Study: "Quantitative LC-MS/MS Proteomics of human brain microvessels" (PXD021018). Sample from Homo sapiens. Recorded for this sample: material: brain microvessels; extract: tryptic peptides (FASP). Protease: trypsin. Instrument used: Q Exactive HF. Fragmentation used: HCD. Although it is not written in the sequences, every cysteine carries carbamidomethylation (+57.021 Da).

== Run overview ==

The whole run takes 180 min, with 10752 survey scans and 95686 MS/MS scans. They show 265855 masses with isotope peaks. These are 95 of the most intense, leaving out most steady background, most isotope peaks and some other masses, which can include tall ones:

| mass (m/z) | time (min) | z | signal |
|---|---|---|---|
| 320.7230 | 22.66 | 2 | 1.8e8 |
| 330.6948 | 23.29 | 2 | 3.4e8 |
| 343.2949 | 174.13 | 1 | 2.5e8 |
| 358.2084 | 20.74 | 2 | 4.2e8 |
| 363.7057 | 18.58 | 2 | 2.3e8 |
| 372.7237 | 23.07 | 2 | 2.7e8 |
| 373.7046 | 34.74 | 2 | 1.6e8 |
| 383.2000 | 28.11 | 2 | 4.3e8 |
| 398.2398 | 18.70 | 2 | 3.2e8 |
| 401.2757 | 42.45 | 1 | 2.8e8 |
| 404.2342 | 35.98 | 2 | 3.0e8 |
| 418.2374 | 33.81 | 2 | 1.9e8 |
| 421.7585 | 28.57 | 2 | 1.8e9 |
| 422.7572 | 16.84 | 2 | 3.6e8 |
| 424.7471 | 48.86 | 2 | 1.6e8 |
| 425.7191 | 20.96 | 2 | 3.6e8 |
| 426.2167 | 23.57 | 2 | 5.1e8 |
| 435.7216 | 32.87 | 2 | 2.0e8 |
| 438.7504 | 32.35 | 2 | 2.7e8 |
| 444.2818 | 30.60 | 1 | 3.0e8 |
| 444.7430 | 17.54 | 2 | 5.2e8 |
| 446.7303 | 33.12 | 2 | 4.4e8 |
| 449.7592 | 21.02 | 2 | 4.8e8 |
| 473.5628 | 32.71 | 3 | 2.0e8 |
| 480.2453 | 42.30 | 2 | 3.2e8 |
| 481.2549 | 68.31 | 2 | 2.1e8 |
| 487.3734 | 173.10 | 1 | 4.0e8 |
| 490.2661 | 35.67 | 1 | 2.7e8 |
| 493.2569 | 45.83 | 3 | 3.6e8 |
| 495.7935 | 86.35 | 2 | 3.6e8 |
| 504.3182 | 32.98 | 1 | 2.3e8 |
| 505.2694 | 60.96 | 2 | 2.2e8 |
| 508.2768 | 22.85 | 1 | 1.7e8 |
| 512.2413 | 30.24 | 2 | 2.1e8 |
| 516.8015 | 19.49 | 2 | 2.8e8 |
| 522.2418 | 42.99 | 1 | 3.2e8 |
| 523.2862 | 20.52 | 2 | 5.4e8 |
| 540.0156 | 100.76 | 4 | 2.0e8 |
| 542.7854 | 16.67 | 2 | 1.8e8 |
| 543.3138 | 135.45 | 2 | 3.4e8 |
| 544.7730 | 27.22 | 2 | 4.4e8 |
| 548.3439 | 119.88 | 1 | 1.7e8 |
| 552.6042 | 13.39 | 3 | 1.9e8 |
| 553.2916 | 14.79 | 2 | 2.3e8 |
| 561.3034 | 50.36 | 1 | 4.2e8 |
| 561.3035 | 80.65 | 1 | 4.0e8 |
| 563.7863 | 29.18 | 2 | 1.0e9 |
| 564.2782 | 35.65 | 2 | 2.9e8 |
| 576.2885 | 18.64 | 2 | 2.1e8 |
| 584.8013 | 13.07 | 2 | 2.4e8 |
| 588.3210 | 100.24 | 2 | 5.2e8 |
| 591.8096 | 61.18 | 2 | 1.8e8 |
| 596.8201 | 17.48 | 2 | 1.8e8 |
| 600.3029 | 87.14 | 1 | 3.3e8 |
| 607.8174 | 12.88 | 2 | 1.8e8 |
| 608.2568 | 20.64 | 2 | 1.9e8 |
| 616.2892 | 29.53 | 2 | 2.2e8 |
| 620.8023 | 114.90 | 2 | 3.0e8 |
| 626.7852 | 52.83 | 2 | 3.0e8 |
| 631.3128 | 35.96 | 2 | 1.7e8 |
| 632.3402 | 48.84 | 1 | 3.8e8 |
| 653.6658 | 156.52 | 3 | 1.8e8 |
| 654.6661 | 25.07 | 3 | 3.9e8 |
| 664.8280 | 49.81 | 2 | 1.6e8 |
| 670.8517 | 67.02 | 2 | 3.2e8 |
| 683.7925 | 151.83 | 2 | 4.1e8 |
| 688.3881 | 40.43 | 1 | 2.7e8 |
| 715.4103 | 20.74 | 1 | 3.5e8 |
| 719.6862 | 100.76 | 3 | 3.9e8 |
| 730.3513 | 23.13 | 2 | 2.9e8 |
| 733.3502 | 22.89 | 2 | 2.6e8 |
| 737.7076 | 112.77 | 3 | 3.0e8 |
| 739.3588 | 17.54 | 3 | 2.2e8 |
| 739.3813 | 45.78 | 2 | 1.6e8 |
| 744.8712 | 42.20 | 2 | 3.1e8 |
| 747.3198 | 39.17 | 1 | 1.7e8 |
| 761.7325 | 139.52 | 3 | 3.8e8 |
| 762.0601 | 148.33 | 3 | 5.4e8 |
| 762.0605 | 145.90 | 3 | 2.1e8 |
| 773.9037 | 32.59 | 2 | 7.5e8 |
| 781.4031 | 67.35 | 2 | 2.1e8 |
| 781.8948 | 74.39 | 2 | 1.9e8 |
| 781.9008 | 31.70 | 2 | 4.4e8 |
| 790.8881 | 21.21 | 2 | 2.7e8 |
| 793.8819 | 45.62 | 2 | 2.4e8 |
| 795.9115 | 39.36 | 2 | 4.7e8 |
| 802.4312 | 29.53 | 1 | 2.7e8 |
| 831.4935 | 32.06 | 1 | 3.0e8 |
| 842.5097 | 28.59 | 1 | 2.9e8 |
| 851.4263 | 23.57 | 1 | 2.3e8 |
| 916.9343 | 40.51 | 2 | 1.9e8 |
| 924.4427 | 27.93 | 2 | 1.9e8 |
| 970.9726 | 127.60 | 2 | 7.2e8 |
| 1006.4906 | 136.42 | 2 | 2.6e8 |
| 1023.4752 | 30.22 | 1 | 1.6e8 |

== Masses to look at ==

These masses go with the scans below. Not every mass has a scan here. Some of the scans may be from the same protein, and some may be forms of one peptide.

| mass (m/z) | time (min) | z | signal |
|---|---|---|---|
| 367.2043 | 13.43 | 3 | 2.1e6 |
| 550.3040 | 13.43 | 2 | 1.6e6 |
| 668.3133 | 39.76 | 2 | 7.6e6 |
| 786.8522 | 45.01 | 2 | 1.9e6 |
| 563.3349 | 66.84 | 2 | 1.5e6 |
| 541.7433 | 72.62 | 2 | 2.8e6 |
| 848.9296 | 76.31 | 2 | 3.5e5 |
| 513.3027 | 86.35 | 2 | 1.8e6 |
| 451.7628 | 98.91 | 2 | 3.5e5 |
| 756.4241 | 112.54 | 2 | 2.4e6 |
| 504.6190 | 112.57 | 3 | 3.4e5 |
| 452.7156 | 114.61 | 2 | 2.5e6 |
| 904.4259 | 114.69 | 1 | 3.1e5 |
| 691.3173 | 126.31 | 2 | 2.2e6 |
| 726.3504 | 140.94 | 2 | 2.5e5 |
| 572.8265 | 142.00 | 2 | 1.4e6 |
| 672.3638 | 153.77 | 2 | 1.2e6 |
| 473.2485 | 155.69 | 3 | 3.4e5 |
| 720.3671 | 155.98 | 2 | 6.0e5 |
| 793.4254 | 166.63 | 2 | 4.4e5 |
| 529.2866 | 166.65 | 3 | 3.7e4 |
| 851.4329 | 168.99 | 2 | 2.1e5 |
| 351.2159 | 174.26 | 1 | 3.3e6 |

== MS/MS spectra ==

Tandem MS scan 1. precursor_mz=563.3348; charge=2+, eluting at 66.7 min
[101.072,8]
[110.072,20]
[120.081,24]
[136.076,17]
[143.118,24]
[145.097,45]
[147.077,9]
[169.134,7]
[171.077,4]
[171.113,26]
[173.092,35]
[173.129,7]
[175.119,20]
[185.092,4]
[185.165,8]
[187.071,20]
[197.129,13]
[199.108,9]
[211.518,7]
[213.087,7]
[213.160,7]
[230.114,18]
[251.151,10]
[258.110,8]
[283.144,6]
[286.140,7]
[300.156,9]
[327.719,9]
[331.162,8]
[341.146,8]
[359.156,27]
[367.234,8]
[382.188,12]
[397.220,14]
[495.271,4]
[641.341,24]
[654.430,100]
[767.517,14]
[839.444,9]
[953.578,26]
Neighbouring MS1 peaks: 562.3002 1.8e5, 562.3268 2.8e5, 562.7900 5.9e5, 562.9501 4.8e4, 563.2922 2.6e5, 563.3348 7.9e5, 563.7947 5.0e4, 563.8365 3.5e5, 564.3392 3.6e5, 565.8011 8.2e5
Peptide: TAGEIPVVAIR
Confidence in the match: 99%
From: Protein disulfide-isomerase A3 (PDIA3, P30101)
Explained peaks:
  175.119 y1
  654.430 y6
  327.719 y6 2+
  767.517 y7
  953.578 y9
  173.092 b2
  230.114 b3
  359.156 b4
  341.146 b4-H2O
  145.097 a2
  331.162 a4
  143.118 int VA-CO
  169.134 int PV-CO
  171.113 int VA
  187.071 int GE
  197.129 int PV
  258.110 int AGE
  300.156 int GEI
  367.234 int PVVA

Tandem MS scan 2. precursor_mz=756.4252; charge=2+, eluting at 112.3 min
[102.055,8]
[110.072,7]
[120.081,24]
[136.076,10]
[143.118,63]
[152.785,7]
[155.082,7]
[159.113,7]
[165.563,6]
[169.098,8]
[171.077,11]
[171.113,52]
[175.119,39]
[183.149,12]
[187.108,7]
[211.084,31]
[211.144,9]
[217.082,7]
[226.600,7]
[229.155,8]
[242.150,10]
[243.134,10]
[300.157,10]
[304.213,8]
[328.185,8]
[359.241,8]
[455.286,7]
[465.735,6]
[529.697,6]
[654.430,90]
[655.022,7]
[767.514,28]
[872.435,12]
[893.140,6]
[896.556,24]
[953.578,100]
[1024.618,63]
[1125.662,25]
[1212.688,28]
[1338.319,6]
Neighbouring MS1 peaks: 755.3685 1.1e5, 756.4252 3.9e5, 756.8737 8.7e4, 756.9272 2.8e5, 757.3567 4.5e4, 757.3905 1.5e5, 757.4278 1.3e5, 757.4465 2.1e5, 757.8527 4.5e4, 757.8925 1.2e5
Compared with scan 1, this peptide measures about 386.18 Da heavier. Recurring here: that scan's y1, y6, y7 and y9.
Peptide: GLESTAGEIPVVAIR
Confidence in the match: 99%
From: Protein disulfide-isomerase A3 (PDIA3, P30101)
Explained peaks:
  175.119 y1
  359.241 y3
  654.430 y6
  767.514 y7
  896.556 y8
  953.578 y9
  1024.618 y10
  1125.662 y11
  1212.688 y12
  171.113 b2
  300.157 b3
  143.118 a2
  183.149 int IP-CO
  211.144 int IP
  217.082 int ES
  243.134 int LE
  102.055 imm. E

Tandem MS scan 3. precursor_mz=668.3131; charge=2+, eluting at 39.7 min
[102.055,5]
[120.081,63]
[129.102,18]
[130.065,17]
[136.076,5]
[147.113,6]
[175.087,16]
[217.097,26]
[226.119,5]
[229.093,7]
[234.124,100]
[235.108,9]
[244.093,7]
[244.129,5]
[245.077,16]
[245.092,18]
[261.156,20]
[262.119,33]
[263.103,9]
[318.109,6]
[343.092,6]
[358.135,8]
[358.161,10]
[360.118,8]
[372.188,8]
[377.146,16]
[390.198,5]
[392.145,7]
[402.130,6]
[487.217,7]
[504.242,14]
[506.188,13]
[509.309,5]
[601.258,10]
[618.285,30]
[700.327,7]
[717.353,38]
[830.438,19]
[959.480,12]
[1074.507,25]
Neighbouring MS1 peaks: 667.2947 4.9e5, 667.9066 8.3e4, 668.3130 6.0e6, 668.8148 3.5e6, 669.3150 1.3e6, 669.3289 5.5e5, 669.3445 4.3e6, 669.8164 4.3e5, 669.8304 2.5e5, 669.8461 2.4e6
Peptide: NFDEIVNNENK
Confidence in the match: 99%
From: Protein disulfide-isomerase A3 (PDIA3, P30101)
Explained peaks:
  147.113 y1
  261.156 y2
  390.198 y3
  504.242 y4
  618.285 y5
  717.353 y6
  830.438 y7
  959.480 y8
  1074.507 y9
  262.119 b2
  377.146 b3
  506.188 b4
  129.102 y1-H2O
  244.129 y2-NH3
  372.188 y3-H2O
  487.217 y4-NH3
  245.092 b2-NH3
  360.118 b3-NH3
  601.258 b5-H2O
  700.327 b6-H2O
  234.124 a2
  229.093 int NN
  235.108 int FD-CO
  244.093 int NE
  245.077 int DE
  263.103 int FD
  358.135 int NNE
  358.161 int DEI
  392.145 int FDE
  102.055 imm. E
  120.081 imm. F

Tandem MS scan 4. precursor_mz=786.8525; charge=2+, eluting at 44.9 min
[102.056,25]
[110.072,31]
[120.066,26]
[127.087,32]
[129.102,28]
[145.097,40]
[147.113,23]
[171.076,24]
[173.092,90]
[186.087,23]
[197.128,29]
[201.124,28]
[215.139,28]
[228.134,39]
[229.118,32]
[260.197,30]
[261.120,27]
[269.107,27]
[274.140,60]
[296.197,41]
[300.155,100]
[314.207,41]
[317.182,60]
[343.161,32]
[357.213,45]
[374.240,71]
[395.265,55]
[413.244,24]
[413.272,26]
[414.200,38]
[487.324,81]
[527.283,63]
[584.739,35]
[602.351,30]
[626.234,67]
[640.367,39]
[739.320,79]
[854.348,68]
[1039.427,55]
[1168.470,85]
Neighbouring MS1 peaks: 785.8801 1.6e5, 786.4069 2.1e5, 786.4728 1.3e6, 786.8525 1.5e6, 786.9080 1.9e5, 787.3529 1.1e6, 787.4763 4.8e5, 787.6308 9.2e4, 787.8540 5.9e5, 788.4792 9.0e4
Peptide: HMDGGQIDGQEITAT
Confidence in the match: 99%
From: RNA-binding protein with serine-rich domain 1 (RNPS1, Q15287)
Explained peaks:
  120.066 y1
  269.107 b2
  626.234 b6
  739.320 b7
  854.348 b8
  1039.427 b10
  1168.470 b11
  584.739 b11 2+
  102.056 y1-H2O
  173.092 y2-H2O
  274.140 y3-H2O
  414.200 int GQID
  110.072 imm. H

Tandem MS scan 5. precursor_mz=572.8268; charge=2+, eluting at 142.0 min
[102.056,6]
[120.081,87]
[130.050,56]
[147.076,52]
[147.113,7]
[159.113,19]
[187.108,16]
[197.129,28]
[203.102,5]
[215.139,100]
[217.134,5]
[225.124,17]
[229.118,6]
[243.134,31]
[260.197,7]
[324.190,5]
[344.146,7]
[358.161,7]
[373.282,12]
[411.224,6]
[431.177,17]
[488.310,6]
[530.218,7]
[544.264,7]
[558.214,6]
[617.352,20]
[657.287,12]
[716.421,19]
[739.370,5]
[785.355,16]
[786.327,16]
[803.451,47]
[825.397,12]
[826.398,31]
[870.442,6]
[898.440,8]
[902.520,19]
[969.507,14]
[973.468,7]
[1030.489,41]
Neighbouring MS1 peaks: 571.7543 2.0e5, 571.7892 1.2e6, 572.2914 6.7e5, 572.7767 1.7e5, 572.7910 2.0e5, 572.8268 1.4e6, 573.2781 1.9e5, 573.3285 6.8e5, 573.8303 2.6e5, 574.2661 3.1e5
Peptide: ELVSVEDLLK
Confidence in the match: 99%
From: Mitochondrial fission 1 protein (FIS1, Q9Y3D6)
Explained peaks:
  147.113 y1
  260.197 y2
  373.282 y3
  488.310 y4
  617.352 y5
  716.421 y6
  803.451 y7
  902.520 y8
  243.134 b2
  225.124 b2-H2O
  324.190 b3-H2O
  411.224 b4-H2O
  102.056 a1
  215.139 a2
  344.146 int VED
  358.161 int EDL
  431.177 int SVED

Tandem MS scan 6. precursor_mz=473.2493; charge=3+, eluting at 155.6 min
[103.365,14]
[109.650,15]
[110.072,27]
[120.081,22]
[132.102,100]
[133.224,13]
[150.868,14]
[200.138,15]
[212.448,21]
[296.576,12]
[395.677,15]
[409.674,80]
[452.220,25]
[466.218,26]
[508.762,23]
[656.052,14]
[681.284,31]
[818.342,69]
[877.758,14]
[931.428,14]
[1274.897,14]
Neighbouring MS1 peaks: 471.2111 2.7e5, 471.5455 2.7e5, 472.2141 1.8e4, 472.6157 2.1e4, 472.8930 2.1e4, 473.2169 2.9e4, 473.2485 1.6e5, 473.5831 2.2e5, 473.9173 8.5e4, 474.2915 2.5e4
Peptide: DEDHIAHIIELL
Confidence in the match: 85%
From: SRSF protein kinase 2 (SRPK2, P78362)
Explained peaks:
  132.102 y1
  681.284 b6
  818.342 b7
  409.674 b7 2+
  931.428 b8
  466.218 b8 2+
  110.072 imm. H

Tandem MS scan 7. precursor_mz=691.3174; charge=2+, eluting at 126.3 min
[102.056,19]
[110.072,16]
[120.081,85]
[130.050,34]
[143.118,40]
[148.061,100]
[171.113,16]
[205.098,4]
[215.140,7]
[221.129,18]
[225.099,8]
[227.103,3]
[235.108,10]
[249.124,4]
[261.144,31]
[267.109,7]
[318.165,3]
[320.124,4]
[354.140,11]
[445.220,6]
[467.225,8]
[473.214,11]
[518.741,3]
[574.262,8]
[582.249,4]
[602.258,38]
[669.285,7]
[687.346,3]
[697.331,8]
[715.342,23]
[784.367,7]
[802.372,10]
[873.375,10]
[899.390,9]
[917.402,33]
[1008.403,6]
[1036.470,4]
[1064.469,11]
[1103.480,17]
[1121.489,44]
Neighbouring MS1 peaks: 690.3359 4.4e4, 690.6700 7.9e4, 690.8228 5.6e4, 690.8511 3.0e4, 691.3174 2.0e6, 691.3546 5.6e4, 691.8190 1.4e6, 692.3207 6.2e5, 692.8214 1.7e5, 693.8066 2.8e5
Peptide: TFSHELSDFGLE
Confidence in the match: 99%
From: Protein disulfide-isomerase A3 (PDIA3, P30101)
Explained peaks:
  148.061 y1
  261.144 y2
  318.165 y3
  249.124 b2
  473.214 b4
  602.258 b5
  715.342 b6
  802.372 b7
  917.402 b8
  1064.469 b9
  1121.489 b10
  130.050 y1-H2O
  697.331 b6-H2O
  784.367 b7-H2O
  899.390 b8-H2O
  1103.480 b10-H2O
  221.129 a2
  445.220 a4
  574.262 a5
  687.346 a6
  1036.470 a9
  143.118 int GL-CO
  171.113 int GL
  205.098 int FG
  225.099 int SH
  235.108 int FS
  267.109 int HE
  320.124 int DFG
  354.140 int SHE
  467.225 int SHEL
  102.056 imm. E
  110.072 imm. H
  120.081 imm. F

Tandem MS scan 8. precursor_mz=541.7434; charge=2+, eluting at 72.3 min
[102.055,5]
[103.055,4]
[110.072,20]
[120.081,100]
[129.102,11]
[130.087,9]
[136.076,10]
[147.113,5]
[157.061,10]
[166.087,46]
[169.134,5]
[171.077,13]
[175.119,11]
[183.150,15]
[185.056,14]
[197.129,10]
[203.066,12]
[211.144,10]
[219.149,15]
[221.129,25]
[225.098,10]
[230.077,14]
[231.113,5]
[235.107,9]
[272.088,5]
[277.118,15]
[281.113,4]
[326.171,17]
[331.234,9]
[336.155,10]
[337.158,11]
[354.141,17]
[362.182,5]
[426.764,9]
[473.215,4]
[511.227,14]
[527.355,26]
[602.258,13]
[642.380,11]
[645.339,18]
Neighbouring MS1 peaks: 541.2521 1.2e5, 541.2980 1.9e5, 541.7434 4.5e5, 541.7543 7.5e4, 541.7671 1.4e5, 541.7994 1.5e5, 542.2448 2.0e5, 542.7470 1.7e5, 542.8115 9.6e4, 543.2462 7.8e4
Peptide: TFSHELSDF
Confidence in the match: 99%
From: Protein disulfide-isomerase A3 (PDIA3, P30101)
Explained peaks:
  166.087 y1
  281.113 y2
  336.155 b3
  473.215 b4
  602.258 b5
  231.113 b2-H2O
  221.129 a2
  354.141 int SHE
  102.055 imm. E
  110.072 imm. H
  120.081 imm. F

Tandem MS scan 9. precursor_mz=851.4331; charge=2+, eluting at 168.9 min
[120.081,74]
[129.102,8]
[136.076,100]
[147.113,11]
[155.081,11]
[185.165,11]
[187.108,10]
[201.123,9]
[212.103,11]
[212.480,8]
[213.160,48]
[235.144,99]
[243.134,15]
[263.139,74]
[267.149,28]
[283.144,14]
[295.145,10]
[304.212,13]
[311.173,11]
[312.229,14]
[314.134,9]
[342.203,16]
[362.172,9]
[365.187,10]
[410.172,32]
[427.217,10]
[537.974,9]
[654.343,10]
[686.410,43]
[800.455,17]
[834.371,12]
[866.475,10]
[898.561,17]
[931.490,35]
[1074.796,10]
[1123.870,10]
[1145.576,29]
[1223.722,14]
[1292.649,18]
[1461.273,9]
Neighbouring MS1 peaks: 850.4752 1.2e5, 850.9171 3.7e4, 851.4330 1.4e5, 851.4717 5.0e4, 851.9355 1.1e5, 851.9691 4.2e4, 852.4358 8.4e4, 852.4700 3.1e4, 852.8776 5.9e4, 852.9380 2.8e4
Peptide: VYFFDVMNPSEILK
Confidence in the match: 99%
From: Scavenger receptor class B member 1 (SCARB1, Q8WTV0)
Explained peaks:
  147.113 y1
  686.410 y6
  800.455 y7
  931.490 y8
  1145.576 y10
  1292.649 y11
  263.139 b2
  129.102 y1-H2O
  235.144 a2
  212.103 int NP
  243.134 int EI
  267.149 int FF-CO
  295.145 int FF
  314.134 int PSE
  362.172 int FDV
  410.172 int FFD
  427.217 int PSEI
  120.081 imm. F
  136.076 imm. Y

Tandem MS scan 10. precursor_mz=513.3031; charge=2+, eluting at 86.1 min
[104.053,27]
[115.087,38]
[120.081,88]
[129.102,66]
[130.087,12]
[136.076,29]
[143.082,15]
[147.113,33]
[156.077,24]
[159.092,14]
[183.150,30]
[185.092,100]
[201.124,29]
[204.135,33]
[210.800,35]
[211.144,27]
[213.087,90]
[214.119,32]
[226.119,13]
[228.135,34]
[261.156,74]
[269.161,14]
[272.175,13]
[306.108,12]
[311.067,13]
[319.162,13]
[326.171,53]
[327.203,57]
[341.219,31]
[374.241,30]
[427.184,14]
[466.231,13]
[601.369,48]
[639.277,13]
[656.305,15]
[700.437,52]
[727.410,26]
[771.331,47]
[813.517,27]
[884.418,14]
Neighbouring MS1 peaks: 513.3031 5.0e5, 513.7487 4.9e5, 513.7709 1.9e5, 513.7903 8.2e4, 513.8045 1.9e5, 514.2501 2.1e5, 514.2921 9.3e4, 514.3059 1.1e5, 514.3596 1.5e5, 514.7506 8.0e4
Peptide: DPLVNLINK
Confidence in the match: 99%
From: Scavenger receptor class B member 1 (SCARB1, Q8WTV0)
Explained peaks:
  147.113 y1
  261.156 y2
  374.241 y3
  601.369 y5
  700.437 y6
  813.517 y7
  213.087 b2
  326.171 b3
  129.102 y1-H2O
  130.087 y1-NH3
  185.092 a2
  327.203 int LVN
  341.219 int NLI

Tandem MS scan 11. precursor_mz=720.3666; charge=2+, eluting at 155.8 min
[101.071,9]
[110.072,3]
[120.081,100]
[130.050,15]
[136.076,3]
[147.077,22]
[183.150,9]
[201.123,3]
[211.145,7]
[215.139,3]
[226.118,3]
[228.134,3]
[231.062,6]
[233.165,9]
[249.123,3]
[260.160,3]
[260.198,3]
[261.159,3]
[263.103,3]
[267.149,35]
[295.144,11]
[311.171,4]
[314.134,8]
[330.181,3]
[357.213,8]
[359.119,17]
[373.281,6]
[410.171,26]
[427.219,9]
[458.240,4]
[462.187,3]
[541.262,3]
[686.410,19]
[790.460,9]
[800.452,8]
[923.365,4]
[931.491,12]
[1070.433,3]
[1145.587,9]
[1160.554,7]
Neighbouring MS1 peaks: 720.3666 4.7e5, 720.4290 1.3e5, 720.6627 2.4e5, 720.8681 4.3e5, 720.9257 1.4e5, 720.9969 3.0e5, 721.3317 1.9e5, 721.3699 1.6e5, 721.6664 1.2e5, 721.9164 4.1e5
Compared with scan 9, the neutral mass is about 262.13 Da lighter. Recurring here: scan 9's y6, y7, y8 and y10.
Peptide: FFDVMNPSEILK
Confidence in the match: 99%
From: Scavenger receptor class B member 1 (SCARB1, Q8WTV0)
Explained peaks:
  260.198 y2
  373.281 y3
  686.410 y6
  800.452 y7
  931.491 y8
  1145.587 y10
  295.144 b2
  410.171 b3
  267.149 a2
  263.103 int FD
  314.134 int PSE
  427.219 int PSEI
  120.081 imm. F

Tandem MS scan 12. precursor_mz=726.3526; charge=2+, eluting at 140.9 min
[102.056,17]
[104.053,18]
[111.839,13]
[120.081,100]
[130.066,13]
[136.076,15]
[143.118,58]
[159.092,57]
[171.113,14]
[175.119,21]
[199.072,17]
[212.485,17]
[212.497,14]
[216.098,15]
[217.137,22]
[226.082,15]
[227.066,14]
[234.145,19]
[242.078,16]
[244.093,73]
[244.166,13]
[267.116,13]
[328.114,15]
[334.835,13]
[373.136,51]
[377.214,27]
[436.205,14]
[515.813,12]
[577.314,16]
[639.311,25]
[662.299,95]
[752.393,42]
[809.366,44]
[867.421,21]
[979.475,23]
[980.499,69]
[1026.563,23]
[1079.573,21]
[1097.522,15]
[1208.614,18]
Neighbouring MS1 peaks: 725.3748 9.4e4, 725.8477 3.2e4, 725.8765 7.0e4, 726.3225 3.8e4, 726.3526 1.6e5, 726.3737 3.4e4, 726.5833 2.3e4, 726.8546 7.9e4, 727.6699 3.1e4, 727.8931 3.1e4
Peptide: NEEVLDLFDTTR
Confidence in the match: 99%
From: Kinesin-like protein KIF21A (KIF21A, Q7Z4S6)
Explained peaks:
  175.119 y1
  377.214 y3
  639.311 y5
  752.393 y6
  867.421 y7
  980.499 y8
  1079.573 y9
  1208.614 y10
  244.093 b2
  373.136 b3
  226.082 b2-H2O
  227.066 b2-NH3
  216.098 a2
  102.056 imm. E
  120.081 imm. F

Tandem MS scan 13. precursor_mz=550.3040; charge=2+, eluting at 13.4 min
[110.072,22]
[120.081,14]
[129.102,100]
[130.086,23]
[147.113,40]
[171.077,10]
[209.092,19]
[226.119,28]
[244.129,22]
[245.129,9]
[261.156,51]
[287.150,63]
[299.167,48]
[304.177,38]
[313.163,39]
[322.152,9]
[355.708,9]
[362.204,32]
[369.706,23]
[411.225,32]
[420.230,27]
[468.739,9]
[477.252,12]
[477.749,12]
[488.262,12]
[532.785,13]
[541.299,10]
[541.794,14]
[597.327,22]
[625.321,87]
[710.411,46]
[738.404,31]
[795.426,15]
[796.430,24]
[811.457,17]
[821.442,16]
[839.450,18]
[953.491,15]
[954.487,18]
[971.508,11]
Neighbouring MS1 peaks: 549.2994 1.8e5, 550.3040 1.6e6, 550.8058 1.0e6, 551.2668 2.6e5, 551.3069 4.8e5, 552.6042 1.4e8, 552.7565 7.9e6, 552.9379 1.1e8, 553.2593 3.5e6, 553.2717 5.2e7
Peptide: FRPSHLTNK
Confidence in the match: 99%
From: Protein disulfide-isomerase A3 (PDIA3, P30101)
Explained peaks:
  147.113 y1
  261.156 y2
  362.204 y3
  796.430 y7
  304.177 b2
  488.262 b4
  625.321 b5
  313.163 b5 2+
  738.404 b6
  369.706 b6 2+
  839.450 b7
  420.230 b7 2+
  953.491 b8
  477.252 b8 2+
  129.102 y1-H2O
  130.086 y1-NH3
  244.129 y2-NH3
  287.150 b2-NH3
  821.442 b7-H2O
  411.225 b7-H2O 2+
  468.739 b8-NH3 2+
  597.327 a5
  710.411 a6
  811.457 a7
  541.299 parent-H2O 2+
  541.794 parent-NH3 2+
  322.152 int PSH
  110.072 imm. H
  120.081 imm. F
  954.487 b8 M+1

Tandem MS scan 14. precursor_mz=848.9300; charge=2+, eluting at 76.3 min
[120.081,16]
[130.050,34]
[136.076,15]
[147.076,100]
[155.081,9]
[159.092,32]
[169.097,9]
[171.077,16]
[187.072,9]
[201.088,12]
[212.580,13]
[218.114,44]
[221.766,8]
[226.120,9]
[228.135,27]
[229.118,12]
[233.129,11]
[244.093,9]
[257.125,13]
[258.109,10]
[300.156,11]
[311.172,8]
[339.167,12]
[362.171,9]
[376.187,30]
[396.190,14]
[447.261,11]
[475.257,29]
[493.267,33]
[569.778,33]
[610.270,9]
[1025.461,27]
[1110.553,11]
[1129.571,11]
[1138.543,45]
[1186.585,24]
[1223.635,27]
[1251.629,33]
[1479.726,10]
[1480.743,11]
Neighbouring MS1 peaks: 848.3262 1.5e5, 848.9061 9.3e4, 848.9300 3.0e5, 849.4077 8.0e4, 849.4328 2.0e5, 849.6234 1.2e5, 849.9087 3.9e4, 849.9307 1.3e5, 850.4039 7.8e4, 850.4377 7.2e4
Peptide: AEAGARPEENLILDAQ
Confidence in the match: 90%
From: Fibulin-2 (FBLN2, P98095)
Explained peaks:
  147.076 y1
  218.114 y2
  201.088 b2
  1025.461 b10
  1138.543 b11
  569.778 b11 2+
  1251.629 b12
  1479.726 b14
  130.050 y1-NH3
  1110.553 a11
  1223.635 a12
  187.072 int DA
  228.135 int NL
  229.118 int LD
  244.093 int EN
  258.109 int EAG
  300.156 int LDA

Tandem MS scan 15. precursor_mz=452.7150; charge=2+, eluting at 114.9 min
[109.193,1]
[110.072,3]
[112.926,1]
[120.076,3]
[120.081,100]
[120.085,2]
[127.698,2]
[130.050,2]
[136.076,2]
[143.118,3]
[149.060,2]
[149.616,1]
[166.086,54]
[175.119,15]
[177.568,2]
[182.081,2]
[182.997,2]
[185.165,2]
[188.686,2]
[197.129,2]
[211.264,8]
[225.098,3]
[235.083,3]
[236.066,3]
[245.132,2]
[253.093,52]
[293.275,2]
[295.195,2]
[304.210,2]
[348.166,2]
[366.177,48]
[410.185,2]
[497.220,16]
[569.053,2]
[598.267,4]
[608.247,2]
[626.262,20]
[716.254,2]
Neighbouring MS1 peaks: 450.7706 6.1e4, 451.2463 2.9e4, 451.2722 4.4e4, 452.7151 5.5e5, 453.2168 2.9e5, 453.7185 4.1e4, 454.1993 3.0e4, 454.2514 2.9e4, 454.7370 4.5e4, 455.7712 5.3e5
Peptide: DHIMEIF
Confidence in the match: 98%
From: RNA-binding protein with serine-rich domain 1 (RNPS1, Q15287)
Explained peaks:
  166.086 y1
  253.093 b2
  366.177 b3
  497.220 b4
  626.262 b5
  235.083 b2-H2O
  348.166 b3-H2O
  608.247 b5-H2O
  225.098 a2
  598.267 a5
  245.132 int IM
  110.072 imm. H
  120.081 imm. F

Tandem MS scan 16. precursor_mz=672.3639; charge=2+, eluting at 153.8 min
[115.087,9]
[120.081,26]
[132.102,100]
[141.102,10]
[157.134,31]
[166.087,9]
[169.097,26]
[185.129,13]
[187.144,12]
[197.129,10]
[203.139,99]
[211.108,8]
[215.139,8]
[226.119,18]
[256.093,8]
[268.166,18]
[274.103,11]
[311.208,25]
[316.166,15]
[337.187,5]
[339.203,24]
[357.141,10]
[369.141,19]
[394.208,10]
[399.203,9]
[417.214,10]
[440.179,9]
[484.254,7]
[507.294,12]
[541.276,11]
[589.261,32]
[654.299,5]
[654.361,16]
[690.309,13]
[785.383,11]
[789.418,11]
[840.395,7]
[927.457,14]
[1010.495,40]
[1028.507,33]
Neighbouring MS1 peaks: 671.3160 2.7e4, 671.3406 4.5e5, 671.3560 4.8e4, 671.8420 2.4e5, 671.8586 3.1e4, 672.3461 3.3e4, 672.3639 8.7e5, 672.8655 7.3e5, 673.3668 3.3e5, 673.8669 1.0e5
Peptide: IGPAPAFTGDTIAL
Confidence in the match: 99%
From: Fibulin-2 (FBLN2, P98095)
Explained peaks:
  132.102 y1
  203.139 y2
  268.166 b3
  339.203 b4
  507.294 b6
  654.361 b7
  927.457 b10
  1028.507 b11
  185.129 y2-H2O
  1010.495 b11-H2O
  311.208 a4
  141.102 int PA-CO
  169.097 int PA
  187.144 int TI-CO
  197.129 int TI-H2O
  215.139 int TI
  226.119 int GPA
  256.093 int TGD-H2O
  274.103 int TGD
  316.166 int PAF
  337.187 int PAPA
  417.214 int PAFT
  484.254 int PAPAF
  589.261 int PAFTGD
  120.081 imm. F

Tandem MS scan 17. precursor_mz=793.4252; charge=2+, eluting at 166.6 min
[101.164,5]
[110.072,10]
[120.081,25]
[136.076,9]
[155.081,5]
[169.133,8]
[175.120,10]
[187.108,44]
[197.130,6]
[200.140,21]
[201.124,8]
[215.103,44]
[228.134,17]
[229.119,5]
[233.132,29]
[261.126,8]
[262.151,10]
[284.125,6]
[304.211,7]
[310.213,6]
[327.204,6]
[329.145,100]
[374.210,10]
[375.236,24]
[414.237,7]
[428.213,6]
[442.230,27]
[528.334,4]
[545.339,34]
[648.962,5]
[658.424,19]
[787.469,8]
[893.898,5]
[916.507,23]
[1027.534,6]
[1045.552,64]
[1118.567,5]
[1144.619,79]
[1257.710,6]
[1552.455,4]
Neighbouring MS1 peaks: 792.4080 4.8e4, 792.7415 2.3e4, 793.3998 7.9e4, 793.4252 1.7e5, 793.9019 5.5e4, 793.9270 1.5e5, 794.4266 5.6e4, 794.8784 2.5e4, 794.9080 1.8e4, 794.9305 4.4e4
Peptide: DVNIVEEELGIISR
Confidence in the match: 99%
From: Kinesin-like protein KIF21A (KIF21A, Q7Z4S6)
Explained peaks:
  175.120 y1
  262.151 y2
  375.236 y3
  545.339 y5
  658.424 y6
  787.469 y7
  916.507 y8
  1045.552 y9
  1144.619 y10
  1257.710 y11
  215.103 b2
  329.145 b3
  442.230 b4
  1027.534 y9-H2O
  187.108 a2
  414.237 a4
  200.140 int NI-CO
  201.124 int IS
  228.134 int NI
  229.119 int VE
  327.204 int VNI

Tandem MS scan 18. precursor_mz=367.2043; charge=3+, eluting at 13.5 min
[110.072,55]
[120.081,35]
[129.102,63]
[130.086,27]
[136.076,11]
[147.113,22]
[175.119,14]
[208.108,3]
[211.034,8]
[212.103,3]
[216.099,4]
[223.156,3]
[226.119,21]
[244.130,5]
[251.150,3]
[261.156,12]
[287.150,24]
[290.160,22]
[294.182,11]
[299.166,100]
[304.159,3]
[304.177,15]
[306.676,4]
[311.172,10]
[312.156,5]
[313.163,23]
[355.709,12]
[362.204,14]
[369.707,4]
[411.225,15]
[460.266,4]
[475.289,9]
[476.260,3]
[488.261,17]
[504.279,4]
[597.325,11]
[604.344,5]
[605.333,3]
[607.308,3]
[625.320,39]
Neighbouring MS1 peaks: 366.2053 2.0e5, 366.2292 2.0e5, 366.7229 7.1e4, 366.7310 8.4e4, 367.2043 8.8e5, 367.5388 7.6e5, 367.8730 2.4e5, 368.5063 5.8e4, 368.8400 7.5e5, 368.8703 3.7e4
The same neutral mass as scan 13, at another charge and at about the same time. Shared peaks include scan 13's b2, b4, b5, b5 2+, b6 2+, y1, y2 and y3.
Peptide: FRPSHLTNK
Confidence in the match: 99%
From: Protein disulfide-isomerase A3 (PDIA3, P30101)
Explained peaks:
  147.113 y1
  261.156 y2
  362.204 y3
  475.289 y4
  306.676 y5 2+
  304.177 b2
  488.261 b4
  625.320 b5
  313.163 b5 2+
  369.707 b6 2+
  129.102 y1-H2O
  130.086 y1-NH3
  244.130 y2-NH3
  287.150 b2-NH3
  607.308 b5-H2O
  304.159 b5-H2O 2+
  411.225 b7-H2O 2+
  460.266 a4
  597.325 a5
  216.099 int TN
  223.156 int HL-CO
  251.150 int HL
  110.072 imm. H
  120.081 imm. F

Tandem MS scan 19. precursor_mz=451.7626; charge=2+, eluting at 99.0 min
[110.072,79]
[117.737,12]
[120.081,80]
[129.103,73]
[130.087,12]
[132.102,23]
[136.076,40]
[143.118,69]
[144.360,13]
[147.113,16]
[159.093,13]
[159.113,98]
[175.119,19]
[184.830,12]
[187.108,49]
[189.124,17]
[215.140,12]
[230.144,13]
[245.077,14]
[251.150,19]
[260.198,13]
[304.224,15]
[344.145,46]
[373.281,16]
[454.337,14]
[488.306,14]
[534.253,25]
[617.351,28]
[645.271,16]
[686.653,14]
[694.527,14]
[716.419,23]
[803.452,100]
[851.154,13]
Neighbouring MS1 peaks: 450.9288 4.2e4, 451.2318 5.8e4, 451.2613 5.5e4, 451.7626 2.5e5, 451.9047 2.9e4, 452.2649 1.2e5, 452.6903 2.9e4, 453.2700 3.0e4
Relative to scan 5, the neutral mass is about 242.13 Da lighter. Recurring here: that scan's y1, y2, y3, y4, y5, y6 and y7.
Peptide: VSVEDLLK
Confidence in the match: 99%
From: Mitochondrial fission 1 protein (FIS1, Q9Y3D6)
Explained peaks:
  147.113 y1
  260.198 y2
  373.281 y3
  488.306 y4
  617.351 y5
  716.419 y6
  803.452 y7
  187.108 b2
  129.103 y1-H2O
  130.087 y1-NH3
  159.113 a2
  344.145 int VED

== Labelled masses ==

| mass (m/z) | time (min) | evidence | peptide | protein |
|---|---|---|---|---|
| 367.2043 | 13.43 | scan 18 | FRPSHLTNK | PDIA3 |
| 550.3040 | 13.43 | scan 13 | FRPSHLTNK | PDIA3 |
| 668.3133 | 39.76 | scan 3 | NFDEIVNNENK | PDIA3 |
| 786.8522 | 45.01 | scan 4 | HMDGGQIDGQEITAT | RNPS1 |
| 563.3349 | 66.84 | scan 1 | TAGEIPVVAIR | PDIA3 |
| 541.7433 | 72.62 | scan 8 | TFSHELSDF | PDIA3 |
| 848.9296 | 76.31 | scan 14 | AEAGARPEENLILDAQ | FBLN2 |
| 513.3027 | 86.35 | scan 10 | DPLVNLINK | SCARB1 |
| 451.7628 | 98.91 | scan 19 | VSVEDLLK | FIS1 |
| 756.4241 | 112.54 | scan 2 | GLESTAGEIPVVAIR | PDIA3 |
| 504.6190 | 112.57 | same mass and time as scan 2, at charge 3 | GLESTAGEIPVVAIR | PDIA3 |
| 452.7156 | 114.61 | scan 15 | DHIMEIF | RNPS1 |
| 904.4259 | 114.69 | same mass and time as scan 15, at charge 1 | DHIMEIF | RNPS1 |
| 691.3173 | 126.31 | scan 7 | TFSHELSDFGLE | PDIA3 |
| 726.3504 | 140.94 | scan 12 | NEEVLDLFDTTR | KIF21A |
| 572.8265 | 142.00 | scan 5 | ELVSVEDLLK | FIS1 |
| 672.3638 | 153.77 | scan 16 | IGPAPAFTGDTIAL | FBLN2 |
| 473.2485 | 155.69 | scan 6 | DEDHIAHIIELL | SRPK2 |
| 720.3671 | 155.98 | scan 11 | FFDVMNPSEILK | SCARB1 |
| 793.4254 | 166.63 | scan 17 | DVNIVEEELGIISR | KIF21A |
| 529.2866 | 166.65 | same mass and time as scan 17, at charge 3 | DVNIVEEELGIISR | KIF21A |
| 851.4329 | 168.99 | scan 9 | VYFFDVMNPSEILK | SCARB1 |
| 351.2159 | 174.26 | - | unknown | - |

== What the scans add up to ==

- Scans 1, 2, 3, 7, 8, 13 and 18: 6 peptides of Protein disulfide-isomerase A3 (PDIA3, P30101). These scans cover residues 206-214, 306-329 and 385-395 of its 505 residues.
- Scans 4 and 15: 2 peptides of RNA-binding protein with serine-rich domain 1 (RNPS1, Q15287). These scans cover residues 175-181 and 222-236 of its 305 residues.
- Scans 5 and 19: 2 peptides of Mitochondrial fission 1 protein (FIS1, Q9Y3D6). These scans cover residues 7-16 of its 152 residues.
- Scans 9, 10 and 11: 3 peptides of Scavenger receptor class B member 1 (SCARB1, Q8WTV0). These scans cover residues 67-80 and 185-193 of its 552 residues.
- Scans 12 and 17: 2 peptides of Kinesin-like protein KIF21A (KIF21A, Q7Z4S6). These scans cover residues 103-116 and 153-164 of its 1674 residues.
- Scans 14 and 16: 2 peptides of Fibulin-2 (FBLN2, P98095). These scans cover residues 330-345 and 1106-1119 of its 1184 residues.